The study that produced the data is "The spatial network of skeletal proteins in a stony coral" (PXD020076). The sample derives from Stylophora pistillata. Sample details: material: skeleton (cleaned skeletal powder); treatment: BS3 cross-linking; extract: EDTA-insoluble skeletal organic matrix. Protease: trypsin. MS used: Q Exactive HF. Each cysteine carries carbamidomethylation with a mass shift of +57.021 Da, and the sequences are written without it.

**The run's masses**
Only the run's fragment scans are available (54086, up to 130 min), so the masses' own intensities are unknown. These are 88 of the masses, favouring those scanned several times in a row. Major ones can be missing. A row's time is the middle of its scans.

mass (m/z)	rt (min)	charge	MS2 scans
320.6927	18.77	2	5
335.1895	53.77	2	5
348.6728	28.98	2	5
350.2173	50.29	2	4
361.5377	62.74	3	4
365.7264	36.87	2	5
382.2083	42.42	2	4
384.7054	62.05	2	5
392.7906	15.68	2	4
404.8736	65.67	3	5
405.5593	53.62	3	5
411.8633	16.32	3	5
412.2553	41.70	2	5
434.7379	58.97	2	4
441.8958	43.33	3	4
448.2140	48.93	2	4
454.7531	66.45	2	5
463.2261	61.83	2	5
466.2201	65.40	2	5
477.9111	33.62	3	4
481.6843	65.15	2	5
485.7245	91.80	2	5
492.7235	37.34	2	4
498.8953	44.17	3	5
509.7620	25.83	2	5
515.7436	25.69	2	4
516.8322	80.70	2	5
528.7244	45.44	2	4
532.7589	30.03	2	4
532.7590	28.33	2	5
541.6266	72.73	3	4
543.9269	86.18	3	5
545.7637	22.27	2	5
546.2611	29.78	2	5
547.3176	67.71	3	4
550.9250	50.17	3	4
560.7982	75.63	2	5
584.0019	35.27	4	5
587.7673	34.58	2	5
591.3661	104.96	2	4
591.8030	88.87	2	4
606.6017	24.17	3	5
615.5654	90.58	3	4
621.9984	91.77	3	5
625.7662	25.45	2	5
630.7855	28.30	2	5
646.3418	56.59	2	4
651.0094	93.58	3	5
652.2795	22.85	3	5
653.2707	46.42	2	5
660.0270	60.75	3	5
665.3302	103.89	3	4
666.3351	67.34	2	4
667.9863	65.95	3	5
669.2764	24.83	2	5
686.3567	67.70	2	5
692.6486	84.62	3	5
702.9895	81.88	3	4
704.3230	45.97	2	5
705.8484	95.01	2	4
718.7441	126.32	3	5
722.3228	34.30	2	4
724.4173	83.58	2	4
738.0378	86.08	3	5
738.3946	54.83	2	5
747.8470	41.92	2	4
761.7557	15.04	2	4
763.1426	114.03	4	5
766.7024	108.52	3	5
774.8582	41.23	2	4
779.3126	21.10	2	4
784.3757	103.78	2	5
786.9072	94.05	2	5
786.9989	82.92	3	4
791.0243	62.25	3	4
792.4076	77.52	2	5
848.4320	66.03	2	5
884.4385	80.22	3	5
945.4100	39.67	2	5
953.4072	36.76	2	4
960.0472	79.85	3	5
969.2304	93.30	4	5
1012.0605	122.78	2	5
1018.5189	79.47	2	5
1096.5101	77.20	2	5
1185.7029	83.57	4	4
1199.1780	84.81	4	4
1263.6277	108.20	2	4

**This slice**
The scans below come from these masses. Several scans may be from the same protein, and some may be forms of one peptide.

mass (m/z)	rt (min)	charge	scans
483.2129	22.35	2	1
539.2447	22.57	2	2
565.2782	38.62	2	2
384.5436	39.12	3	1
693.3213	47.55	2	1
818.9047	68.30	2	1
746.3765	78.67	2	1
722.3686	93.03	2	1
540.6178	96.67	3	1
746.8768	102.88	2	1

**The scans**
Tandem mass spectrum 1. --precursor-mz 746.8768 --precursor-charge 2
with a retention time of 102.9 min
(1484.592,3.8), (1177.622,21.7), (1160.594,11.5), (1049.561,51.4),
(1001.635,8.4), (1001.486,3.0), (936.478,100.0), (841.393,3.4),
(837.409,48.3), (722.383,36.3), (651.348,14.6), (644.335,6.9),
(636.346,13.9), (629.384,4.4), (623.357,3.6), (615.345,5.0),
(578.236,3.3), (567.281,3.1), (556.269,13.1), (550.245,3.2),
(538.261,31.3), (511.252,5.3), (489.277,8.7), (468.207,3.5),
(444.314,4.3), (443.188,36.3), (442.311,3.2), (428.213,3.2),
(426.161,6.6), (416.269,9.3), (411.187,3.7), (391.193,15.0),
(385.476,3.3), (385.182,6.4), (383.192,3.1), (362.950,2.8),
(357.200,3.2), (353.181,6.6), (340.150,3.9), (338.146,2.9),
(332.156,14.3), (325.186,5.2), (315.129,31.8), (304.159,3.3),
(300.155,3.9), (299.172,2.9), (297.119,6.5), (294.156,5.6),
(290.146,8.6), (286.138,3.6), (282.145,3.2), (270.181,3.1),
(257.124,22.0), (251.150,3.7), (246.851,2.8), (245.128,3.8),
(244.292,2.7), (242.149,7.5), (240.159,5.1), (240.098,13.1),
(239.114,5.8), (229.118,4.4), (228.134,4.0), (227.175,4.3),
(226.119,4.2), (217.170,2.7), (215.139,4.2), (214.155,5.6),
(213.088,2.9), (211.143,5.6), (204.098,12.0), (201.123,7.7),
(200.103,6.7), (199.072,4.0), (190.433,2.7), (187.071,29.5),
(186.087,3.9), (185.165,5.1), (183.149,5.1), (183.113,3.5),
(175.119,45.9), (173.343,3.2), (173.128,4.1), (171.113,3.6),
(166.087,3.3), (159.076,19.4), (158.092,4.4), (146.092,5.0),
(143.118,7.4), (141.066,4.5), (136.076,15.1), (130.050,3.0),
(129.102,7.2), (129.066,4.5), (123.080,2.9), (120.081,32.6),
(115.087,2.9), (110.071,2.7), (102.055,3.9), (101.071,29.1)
ID: DAQQIVDALFTDR with an M+1 precursor 99%
Peak assignments: 175.119 y(1); 290.146 y(2); 391.193 y(3); 538.261 y(4); 651.348 y(5); 722.383 y(6); 837.409 y(7); 936.478 y(8); 1049.561 y(9); 1177.622 y(10); 187.071 b(2); 315.129 b(3); 443.188 b(4); 556.269 b(5); 158.092 y(1)-NH3; 353.181 y(6)-NH3²⁺; 1160.594 y(10)-NH3; 644.335 y(11)-H2O²⁺; 297.119 b(3)-H2O; 426.161 b(4)-NH3; 159.076 a(2); 200.103 int. AQ; 214.155 int. QI-CO; 242.149 int. QI; 257.124 int. QQ; 286.138 int. VDA; 300.155 int. DAL; 101.071 immonium Q; 120.081 immonium F

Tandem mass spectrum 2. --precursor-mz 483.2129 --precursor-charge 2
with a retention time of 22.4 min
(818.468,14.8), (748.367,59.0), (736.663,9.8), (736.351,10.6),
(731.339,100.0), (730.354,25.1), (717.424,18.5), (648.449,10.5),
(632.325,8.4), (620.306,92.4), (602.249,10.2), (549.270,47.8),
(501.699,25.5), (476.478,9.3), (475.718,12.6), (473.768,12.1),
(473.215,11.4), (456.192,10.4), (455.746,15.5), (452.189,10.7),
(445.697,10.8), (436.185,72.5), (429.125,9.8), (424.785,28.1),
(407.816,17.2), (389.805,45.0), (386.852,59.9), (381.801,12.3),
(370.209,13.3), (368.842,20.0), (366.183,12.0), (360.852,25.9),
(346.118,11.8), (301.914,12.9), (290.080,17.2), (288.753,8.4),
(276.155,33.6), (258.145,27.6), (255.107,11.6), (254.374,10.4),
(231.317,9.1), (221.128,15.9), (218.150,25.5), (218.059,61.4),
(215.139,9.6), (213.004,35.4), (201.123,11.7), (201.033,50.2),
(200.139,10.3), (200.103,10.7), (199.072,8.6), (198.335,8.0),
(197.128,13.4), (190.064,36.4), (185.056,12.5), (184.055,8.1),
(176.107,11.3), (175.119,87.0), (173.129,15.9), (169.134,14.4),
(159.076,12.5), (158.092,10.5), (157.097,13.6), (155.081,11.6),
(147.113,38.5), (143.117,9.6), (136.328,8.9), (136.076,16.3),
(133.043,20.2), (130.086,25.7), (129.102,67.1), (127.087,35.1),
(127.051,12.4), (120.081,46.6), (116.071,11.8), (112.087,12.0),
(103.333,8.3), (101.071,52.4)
ID: GCQALCEK 99%
Peak assignments: 147.113 y(1); 276.155 y(2); 436.185 y(3); 549.270 y(4); 620.306 y(5); 748.367 y(6); 218.059 b(2); 346.118 b(3); 129.102 y(1)-H2O; 130.086 y(1)-NH3; 258.145 y(2)-H2O; 730.354 y(6)-H2O; 731.339 y(6)-NH3; 445.697 y(7)-H2O²⁺; 190.064 a(2); 473.215 int. CQAL; 101.071 immonium Q; 133.043 immonium C(cam)

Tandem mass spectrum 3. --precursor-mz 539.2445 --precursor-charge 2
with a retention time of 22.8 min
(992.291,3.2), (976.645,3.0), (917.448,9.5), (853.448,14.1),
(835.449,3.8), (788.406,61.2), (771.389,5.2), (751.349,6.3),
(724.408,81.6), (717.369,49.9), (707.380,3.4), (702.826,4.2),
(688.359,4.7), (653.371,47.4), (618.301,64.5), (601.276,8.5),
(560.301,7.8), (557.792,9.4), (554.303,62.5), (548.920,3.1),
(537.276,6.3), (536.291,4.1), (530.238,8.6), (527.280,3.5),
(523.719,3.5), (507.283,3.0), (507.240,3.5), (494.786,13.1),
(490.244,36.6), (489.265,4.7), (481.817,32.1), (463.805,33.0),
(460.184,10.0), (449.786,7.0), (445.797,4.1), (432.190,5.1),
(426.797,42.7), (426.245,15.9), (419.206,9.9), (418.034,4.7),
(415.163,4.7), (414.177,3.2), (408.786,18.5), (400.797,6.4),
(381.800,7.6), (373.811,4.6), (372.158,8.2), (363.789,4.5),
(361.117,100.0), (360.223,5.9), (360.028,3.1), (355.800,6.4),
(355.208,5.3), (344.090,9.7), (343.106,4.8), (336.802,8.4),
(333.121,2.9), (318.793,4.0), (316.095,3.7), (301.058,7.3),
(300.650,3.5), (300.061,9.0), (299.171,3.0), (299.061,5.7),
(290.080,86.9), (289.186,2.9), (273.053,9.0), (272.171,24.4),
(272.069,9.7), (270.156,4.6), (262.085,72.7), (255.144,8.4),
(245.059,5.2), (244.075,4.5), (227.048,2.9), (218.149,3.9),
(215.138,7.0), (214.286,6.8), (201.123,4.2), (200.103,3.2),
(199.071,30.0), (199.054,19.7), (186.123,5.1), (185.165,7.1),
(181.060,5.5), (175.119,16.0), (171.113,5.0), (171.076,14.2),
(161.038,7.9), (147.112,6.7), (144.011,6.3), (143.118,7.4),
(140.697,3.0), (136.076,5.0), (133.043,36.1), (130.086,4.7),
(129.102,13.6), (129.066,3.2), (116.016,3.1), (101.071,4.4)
ID: none found

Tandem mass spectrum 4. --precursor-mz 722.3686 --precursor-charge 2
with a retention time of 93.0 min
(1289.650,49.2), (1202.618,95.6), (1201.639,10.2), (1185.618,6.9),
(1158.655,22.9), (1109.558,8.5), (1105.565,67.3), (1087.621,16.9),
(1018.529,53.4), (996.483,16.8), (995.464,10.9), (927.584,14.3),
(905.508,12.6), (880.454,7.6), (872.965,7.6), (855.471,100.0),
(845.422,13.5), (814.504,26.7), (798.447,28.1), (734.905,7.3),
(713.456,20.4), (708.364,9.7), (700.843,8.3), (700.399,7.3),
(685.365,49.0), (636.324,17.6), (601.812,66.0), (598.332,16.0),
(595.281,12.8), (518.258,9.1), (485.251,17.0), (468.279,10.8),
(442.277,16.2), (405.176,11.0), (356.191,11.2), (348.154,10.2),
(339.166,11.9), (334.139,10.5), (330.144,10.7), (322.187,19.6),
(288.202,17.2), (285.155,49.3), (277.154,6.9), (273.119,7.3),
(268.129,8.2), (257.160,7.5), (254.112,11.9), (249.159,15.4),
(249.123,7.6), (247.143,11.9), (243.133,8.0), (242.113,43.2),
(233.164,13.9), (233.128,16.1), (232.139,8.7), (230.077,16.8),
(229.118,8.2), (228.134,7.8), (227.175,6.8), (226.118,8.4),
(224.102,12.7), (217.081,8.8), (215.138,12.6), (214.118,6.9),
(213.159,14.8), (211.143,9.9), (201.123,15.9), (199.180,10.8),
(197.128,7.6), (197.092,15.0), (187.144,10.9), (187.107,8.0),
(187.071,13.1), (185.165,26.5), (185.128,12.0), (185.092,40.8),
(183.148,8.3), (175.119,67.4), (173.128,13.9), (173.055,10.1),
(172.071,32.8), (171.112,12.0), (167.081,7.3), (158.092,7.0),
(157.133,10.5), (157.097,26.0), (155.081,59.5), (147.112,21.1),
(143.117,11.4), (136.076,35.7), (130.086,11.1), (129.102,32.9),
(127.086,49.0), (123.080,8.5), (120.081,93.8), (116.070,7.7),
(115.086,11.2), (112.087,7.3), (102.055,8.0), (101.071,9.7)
ID: GPSPSYGLSLYFR 99%
Peak assignments: 175.119 y(1); 322.187 y(2); 485.251 y(3); 598.332 y(4); 685.365 y(5); 798.447 y(6); 855.471 y(7); 1018.529 y(8); 1105.565 y(9); 1202.618 y(10); 601.812 y(10)²⁺; 1289.650 y(11); 155.081 b(2); 242.113 b(3); 339.166 b(4); 158.092 y(1)-NH3; 636.324 y(11)-H2O²⁺; 224.102 b(3)-H2O; 127.086 a(2); 214.118 a(3); 143.117 int. GL-CO; 157.097 int. PS-CO; 167.081 int. PS-H2O; 171.112 int. GL; 173.128 int. LS-CO; 185.092 int. PS; 201.123 int. LS; 249.159 int. LY-CO; 277.154 int. LY; 330.144 int. PSY-H2O; 348.154 int. PSY; 405.176 int. PSYG; 518.258 int. PSYGL; 112.087 immonium R-NH3; 120.081 immonium F; 136.076 immonium Y

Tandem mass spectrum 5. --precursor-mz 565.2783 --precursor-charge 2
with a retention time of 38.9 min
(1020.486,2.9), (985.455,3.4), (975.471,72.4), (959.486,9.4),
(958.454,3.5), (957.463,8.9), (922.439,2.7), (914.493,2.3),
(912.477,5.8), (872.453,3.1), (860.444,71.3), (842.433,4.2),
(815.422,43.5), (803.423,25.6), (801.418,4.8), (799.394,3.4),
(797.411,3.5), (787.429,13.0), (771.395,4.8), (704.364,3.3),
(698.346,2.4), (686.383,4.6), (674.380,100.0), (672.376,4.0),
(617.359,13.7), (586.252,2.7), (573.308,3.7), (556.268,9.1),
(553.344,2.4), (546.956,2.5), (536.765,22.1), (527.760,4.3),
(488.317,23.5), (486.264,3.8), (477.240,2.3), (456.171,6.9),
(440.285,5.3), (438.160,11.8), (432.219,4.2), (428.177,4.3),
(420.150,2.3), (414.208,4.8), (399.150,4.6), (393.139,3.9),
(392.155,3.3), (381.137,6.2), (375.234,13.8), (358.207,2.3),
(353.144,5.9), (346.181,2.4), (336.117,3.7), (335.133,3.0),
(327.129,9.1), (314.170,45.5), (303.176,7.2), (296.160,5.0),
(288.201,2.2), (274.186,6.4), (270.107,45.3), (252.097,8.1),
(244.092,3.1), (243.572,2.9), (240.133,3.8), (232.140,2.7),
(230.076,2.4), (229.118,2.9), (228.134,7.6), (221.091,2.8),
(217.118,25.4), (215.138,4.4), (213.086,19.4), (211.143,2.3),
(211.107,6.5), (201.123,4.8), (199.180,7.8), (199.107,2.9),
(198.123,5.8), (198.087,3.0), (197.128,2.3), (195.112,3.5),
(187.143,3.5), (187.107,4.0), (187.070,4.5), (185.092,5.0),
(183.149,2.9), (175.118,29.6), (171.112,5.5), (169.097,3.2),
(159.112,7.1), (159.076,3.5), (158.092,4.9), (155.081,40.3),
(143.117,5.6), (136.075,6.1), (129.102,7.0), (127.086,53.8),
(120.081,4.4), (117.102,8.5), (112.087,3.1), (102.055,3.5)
ID: GPN[Deamidated]GEGELTVR 99%
Peak assignments: 175.118 y(1); 274.186 y(2); 375.234 y(3); 488.317 y(4); 617.359 y(5); 674.380 y(6); 803.423 y(7); 860.444 y(8); 975.471 y(9); 536.765 y(10)²⁺; 155.081 b(2); 270.107 b(3); 327.129 b(4); 456.171 b(5); 158.092 y(1)-NH3; 358.207 y(3)-NH3; 842.433 y(8)-H2O; 957.463 y(9)-H2O; 527.760 y(10)-H2O²⁺; 252.097 b(3)-H2O; 438.160 b(5)-H2O; 127.086 a(2); 428.177 a(5); 556.268 precursor-H2O²⁺; 159.076 int. GE-CO; 185.092 int. PN[Deamidated]-CO; 187.070 int. GE; 187.143 int. LT-CO; 197.128 int. LT-H2O; 201.123 int. TV; 213.086 int. PN[Deamidated]; 215.138 int. LT; 244.092 int. GEG; 399.150 int. PN[Deamidated]GE; 102.055 immonium E; 112.087 immonium R-NH3

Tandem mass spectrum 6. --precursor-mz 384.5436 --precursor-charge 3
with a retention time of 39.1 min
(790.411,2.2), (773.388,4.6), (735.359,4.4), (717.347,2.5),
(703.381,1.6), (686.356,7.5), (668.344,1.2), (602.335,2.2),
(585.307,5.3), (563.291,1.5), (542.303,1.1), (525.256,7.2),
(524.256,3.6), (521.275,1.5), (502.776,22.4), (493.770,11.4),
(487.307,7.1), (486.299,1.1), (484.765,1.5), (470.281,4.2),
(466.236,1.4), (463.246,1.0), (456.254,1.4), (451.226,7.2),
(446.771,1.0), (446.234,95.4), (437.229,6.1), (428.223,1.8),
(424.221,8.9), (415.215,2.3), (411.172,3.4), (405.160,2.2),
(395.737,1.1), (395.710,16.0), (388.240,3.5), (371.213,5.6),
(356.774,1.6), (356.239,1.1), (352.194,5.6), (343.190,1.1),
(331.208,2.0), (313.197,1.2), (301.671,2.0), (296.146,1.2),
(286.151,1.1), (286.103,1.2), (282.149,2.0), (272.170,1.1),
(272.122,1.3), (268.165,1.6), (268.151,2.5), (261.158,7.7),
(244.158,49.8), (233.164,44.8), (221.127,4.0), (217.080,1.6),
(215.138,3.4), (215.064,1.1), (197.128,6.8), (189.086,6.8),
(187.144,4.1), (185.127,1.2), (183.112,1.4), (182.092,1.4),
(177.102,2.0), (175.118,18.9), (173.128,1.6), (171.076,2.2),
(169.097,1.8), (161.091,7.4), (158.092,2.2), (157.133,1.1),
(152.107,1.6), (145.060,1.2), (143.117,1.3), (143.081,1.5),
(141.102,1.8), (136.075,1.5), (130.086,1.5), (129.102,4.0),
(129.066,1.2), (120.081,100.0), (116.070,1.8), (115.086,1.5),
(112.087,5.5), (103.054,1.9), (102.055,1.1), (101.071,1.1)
ID: FLTSTDVGRR 99%
Peak assignments: 175.118 y(1); 388.240 y(3); 487.307 y(4); 244.158 y(4)²⁺; 602.335 y(5); 301.671 y(5)²⁺; 703.381 y(6); 352.194 y(6)²⁺; 790.411 y(7); 395.710 y(7)²⁺; 446.234 y(8)²⁺; 502.776 y(9)²⁺; 261.158 b(2); 158.092 y(1)-NH3; 371.213 y(3)-NH3; 470.281 y(4)-NH3; 585.307 y(5)-NH3; 686.356 y(6)-NH3; 343.190 y(6)-H2O²⁺; 773.388 y(7)-NH3; 437.229 y(8)-H2O²⁺; 493.770 y(9)-H2O²⁺; 233.164 a(2); 161.091 int. TS-CO; 171.076 int. TS-H2O; 187.144 int. LT-CO; 189.086 int. TS; 197.128 int. LT-H2O; 215.138 int. LT; 217.080 int. TD; 272.122 int. DVG; 313.197 int. VGR; 405.160 int. TSTD; 428.223 int. DVGR; 112.087 immonium R-NH3; 120.081 immonium F

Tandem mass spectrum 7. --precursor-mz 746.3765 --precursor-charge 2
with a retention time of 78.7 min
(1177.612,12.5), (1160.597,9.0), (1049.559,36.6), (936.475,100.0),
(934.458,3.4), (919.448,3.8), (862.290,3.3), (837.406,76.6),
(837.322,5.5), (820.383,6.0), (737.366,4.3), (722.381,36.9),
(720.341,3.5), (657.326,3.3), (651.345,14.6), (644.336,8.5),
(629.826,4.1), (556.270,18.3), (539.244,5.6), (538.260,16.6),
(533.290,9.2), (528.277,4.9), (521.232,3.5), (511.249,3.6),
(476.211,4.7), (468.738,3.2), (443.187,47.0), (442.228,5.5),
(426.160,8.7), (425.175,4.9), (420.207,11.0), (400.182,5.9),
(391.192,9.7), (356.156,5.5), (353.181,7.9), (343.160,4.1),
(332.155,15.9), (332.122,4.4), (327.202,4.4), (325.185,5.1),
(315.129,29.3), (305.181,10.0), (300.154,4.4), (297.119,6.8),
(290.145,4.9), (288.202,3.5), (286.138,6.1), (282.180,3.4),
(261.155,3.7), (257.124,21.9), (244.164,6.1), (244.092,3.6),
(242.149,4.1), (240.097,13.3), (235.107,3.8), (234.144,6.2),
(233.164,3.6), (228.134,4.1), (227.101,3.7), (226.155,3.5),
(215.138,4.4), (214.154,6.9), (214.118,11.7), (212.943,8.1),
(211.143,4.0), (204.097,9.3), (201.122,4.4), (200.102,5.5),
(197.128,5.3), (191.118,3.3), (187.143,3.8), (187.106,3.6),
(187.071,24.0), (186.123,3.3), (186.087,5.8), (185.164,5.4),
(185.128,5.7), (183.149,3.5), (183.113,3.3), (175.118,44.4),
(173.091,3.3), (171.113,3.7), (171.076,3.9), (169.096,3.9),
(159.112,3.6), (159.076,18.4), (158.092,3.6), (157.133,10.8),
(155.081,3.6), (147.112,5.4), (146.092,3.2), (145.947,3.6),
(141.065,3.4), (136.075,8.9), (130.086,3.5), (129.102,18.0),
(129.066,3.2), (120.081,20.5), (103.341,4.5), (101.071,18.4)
ID: DAQQIVDALFTDR 99%
Peak assignments: 175.118 y(1); 290.145 y(2); 391.192 y(3); 538.260 y(4); 651.345 y(5); 722.381 y(6); 837.406 y(7); 936.475 y(8); 468.738 y(8)²⁺; 1049.559 y(9); 1177.612 y(10); 187.071 b(2); 315.129 b(3); 443.187 b(4); 556.270 b(5); 158.092 y(1)-NH3; 521.232 y(4)-NH3; 353.181 y(6)-NH3²⁺; 820.383 y(7)-NH3; 919.448 y(8)-NH3; 1160.597 y(10)-NH3; 644.336 y(11)-H2O²⁺; 297.119 b(3)-H2O; 425.175 b(4)-H2O; 426.160 b(4)-NH3; 539.244 b(5)-NH3; 159.076 a(2); 528.277 a(5); 737.366 precursor-H2O²⁺; 157.133 int. AL-CO; 185.128 int. AL; 200.102 int. AQ; 214.154 int. QI-CO; 242.149 int. QI; 257.124 int. QQ; 286.138 int. VDA; 300.154 int. DAL; 101.071 immonium Q; 120.081 immonium F

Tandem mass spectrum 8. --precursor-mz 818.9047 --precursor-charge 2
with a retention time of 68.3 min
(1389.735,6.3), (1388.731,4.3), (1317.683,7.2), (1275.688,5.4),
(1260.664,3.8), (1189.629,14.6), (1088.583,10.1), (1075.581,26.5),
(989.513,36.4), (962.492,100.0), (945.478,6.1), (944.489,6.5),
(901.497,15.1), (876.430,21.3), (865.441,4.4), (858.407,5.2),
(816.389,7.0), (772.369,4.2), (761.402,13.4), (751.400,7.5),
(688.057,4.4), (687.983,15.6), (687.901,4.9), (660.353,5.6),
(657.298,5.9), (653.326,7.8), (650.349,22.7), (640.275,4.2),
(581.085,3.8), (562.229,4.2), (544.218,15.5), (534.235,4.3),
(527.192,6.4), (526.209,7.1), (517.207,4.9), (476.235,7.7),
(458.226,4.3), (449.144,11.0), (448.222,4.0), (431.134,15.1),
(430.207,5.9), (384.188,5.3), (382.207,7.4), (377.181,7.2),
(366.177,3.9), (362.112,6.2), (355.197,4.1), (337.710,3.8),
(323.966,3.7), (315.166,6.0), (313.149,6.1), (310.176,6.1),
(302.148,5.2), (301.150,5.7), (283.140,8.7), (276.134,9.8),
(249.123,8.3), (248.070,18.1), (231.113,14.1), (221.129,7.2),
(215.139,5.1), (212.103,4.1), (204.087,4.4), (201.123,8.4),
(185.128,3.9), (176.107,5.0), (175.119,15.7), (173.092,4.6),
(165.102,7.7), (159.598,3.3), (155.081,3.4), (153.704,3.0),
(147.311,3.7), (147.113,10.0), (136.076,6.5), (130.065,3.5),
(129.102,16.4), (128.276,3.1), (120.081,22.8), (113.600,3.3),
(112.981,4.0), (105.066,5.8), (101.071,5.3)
ID: SCNSLLPNTPSGVYK 99%
Peak assignments: 147.113 y(1); 310.176 y(2); 650.349 y(6); 751.400 y(7); 865.441 y(8); 962.492 y(9); 1075.581 y(10); 1275.688 y(12); 1389.735 y(13); 248.070 b(2); 362.112 b(3); 449.144 b(4); 562.229 b(5); 772.369 b(7); 129.102 y(1)-H2O; 944.489 y(9)-H2O; 431.134 b(4)-H2O; 544.218 b(5)-H2O; 657.298 b(6)-H2O; 534.235 a(5); 313.149 int. PNT; 315.166 int. NSL; 136.076 immonium Y

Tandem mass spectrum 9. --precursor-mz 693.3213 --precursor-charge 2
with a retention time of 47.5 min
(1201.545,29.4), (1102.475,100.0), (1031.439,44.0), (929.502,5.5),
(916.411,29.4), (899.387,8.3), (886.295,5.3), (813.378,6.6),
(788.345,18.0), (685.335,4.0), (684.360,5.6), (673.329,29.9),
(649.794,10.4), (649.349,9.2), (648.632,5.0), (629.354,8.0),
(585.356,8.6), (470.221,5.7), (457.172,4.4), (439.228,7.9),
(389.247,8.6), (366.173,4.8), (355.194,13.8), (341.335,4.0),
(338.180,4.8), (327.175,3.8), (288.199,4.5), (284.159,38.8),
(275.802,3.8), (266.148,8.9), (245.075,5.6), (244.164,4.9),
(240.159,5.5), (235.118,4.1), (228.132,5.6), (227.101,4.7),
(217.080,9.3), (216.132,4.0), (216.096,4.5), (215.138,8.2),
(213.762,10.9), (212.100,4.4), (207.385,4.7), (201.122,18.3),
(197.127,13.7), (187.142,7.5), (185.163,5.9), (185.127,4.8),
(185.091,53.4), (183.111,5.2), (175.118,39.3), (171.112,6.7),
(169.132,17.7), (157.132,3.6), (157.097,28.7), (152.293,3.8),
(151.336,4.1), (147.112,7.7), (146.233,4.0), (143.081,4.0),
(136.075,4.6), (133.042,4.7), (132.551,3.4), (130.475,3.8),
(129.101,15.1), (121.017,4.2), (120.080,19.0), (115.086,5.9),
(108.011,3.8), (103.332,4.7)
ID: SPVADQDSFTYR 99%
Peak assignments: 175.118 y(1); 338.180 y(2); 439.228 y(3); 673.329 y(5); 916.411 y(7); 1031.439 y(8); 1102.475 y(9); 1201.545 y(10); 185.091 b(2); 284.159 b(3); 355.194 b(4); 470.221 b(5); 899.387 y(7)-NH3; 266.148 b(3)-H2O; 157.097 a(2); 169.132 int. PV-CO; 171.112 int. VA; 197.127 int. PV; 120.080 immonium F; 136.075 immonium Y

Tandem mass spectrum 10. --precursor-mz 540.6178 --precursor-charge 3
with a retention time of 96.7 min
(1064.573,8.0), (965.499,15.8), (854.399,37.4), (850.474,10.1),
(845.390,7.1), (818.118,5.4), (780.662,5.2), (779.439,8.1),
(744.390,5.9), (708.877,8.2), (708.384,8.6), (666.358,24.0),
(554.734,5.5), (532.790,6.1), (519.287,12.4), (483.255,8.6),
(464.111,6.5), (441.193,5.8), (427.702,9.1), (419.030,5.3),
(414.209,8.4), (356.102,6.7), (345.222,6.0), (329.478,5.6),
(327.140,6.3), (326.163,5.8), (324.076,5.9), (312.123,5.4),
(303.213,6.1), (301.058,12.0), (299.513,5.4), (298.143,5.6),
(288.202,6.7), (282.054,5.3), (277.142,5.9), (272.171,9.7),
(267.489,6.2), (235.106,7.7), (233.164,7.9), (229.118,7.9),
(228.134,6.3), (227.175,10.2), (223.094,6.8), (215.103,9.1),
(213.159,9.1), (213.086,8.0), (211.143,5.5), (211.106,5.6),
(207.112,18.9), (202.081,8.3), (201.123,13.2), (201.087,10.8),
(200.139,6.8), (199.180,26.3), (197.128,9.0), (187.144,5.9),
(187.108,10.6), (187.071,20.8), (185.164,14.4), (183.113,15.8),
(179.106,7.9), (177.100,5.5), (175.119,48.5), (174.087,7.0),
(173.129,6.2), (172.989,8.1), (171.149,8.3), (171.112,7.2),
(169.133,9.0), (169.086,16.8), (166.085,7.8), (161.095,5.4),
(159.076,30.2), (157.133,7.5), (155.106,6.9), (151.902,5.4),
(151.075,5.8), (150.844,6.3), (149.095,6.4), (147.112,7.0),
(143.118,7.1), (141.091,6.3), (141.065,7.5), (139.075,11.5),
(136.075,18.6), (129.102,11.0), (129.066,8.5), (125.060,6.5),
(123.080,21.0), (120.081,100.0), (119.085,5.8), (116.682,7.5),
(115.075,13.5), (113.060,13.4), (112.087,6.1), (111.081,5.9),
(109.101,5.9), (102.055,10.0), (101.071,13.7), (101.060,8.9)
Compared with scan 7, this peptide measures about 128.09 Da heavier. Recurring here: that scan's b(2). Shifted by that mass: that scan's y(1) to 303.213 (y(2) here), y(3) to 519.287 (y(4) here), y(4) to 666.358 (y(5) here), y(5) to 779.439 (y(6) here), y(6) to 850.474 (y(7) here).
ID: DAQQIVDALFTDRK 99%
Peak assignments: 147.112 y(1); 303.213 y(2); 519.287 y(4); 666.358 y(5); 779.439 y(6); 850.474 y(7); 965.499 y(8); 483.255 y(8)²⁺; 1064.573 y(9); 532.790 y(9)²⁺; 187.071 b(2); 129.102 y(1)-H2O; 708.384 y(12)-H2O²⁺; 708.877 y(12)-NH3²⁺; 744.390 y(13)-NH3²⁺; 159.076 a(2); 101.071 immonium Q; 112.087 immonium R-NH3; 120.081 immonium F

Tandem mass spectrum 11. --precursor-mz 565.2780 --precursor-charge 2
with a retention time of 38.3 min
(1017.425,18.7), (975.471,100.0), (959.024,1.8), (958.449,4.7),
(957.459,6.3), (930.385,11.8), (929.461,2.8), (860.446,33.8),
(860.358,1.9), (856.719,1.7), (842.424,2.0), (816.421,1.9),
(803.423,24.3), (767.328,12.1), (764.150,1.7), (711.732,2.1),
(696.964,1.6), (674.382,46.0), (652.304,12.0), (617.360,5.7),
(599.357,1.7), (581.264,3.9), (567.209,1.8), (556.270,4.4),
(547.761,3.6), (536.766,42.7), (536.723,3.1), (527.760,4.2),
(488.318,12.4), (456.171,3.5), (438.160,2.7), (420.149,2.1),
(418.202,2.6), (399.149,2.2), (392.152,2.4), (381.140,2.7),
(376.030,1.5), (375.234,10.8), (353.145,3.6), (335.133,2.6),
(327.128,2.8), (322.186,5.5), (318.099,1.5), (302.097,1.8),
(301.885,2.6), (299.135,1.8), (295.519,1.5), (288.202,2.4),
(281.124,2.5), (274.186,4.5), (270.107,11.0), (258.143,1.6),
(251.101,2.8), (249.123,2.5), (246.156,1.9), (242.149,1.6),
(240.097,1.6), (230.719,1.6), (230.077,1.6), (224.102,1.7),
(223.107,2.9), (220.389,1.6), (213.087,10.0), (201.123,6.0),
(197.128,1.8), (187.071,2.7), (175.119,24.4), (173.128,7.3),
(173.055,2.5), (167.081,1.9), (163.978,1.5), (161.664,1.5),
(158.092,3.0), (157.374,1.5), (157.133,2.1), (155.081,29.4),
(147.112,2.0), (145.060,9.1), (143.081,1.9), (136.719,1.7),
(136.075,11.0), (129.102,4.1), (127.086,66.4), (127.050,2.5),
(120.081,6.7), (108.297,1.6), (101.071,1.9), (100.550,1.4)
Same precursor as scan 5. The peaks in common include scan 5's y(3), y(4), y(5), y(6), y(7), y(8), y(9) and y(10)²⁺.
ID: GPN[Deamidated]GEGELTVR 99%
Peak assignments: 175.119 y(1); 274.186 y(2); 375.234 y(3); 488.318 y(4); 617.360 y(5); 674.382 y(6); 803.423 y(7); 860.446 y(8); 975.471 y(9); 536.766 y(10)²⁺; 155.081 b(2); 270.107 b(3); 327.128 b(4); 456.171 b(5); 158.092 y(1)-NH3; 957.459 y(9)-H2O; 958.449 y(9)-NH3; 527.760 y(10)-H2O²⁺; 438.160 b(5)-H2O; 127.086 a(2); 299.135 a(4); 556.270 precursor-H2O²⁺; 145.060 int. N[Deamidated]G-CO; 173.055 int. N[Deamidated]G; 173.128 int. TV-CO; 187.071 int. GE; 201.123 int. TV; 213.087 int. PN[Deamidated]; 302.097 int. N[Deamidated]GE; 399.149 int. PN[Deamidated]GE

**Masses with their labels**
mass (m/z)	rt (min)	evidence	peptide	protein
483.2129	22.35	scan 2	GCQALCEK	STAB2
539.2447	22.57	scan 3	unlabelled	-
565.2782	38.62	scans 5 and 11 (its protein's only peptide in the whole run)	GPN[Deamidated]GEGELTVR	Uncharacterized protein (A0A2B4RVX1) (rests on one peptide)
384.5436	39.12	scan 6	FLTSTDVGRR	STAB2
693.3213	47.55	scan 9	SPVADQDSFTYR	Uncharacterized protein (A0A2B4S7H3)
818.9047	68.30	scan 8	SCNSLLPNTPSGVYK	Uncharacterized protein (A0A2B4S7H8)
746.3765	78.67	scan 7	DAQQIVDALFTDR	Uncharacterized protein (A0A2B4S7H8)
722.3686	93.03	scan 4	GPSPSYGLSLYFR	Uncharacterized protein (A0A2B4S7H3)
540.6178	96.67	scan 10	DAQQIVDALFTDRK	Uncharacterized protein (A0A2B4S7H8)
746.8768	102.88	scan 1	DAQQIVDALFTDR with an M+1 precursor	Uncharacterized protein (A0A2B4S7H8)

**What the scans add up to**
- Scans 1, 7, 8 and 10: 3 peptides of Uncharacterized protein (AWC38_SpisGene10895, A0A2B4S7H8). These scans cover residues 171-185 and 225-238 of its 408 residues.
- Scans 2 and 6: 2 peptides of Stabilin-2 (STAB2, A0A2B4S9A7). These scans cover residues 404-413 and 1167-1174 of its 2216 residues.
- Scans 4 and 9: 2 peptides of Uncharacterized protein (AWC38_SpisGene9480, A0A2B4S7H3). These scans cover residues 204-216 and 531-542 of its 999 residues.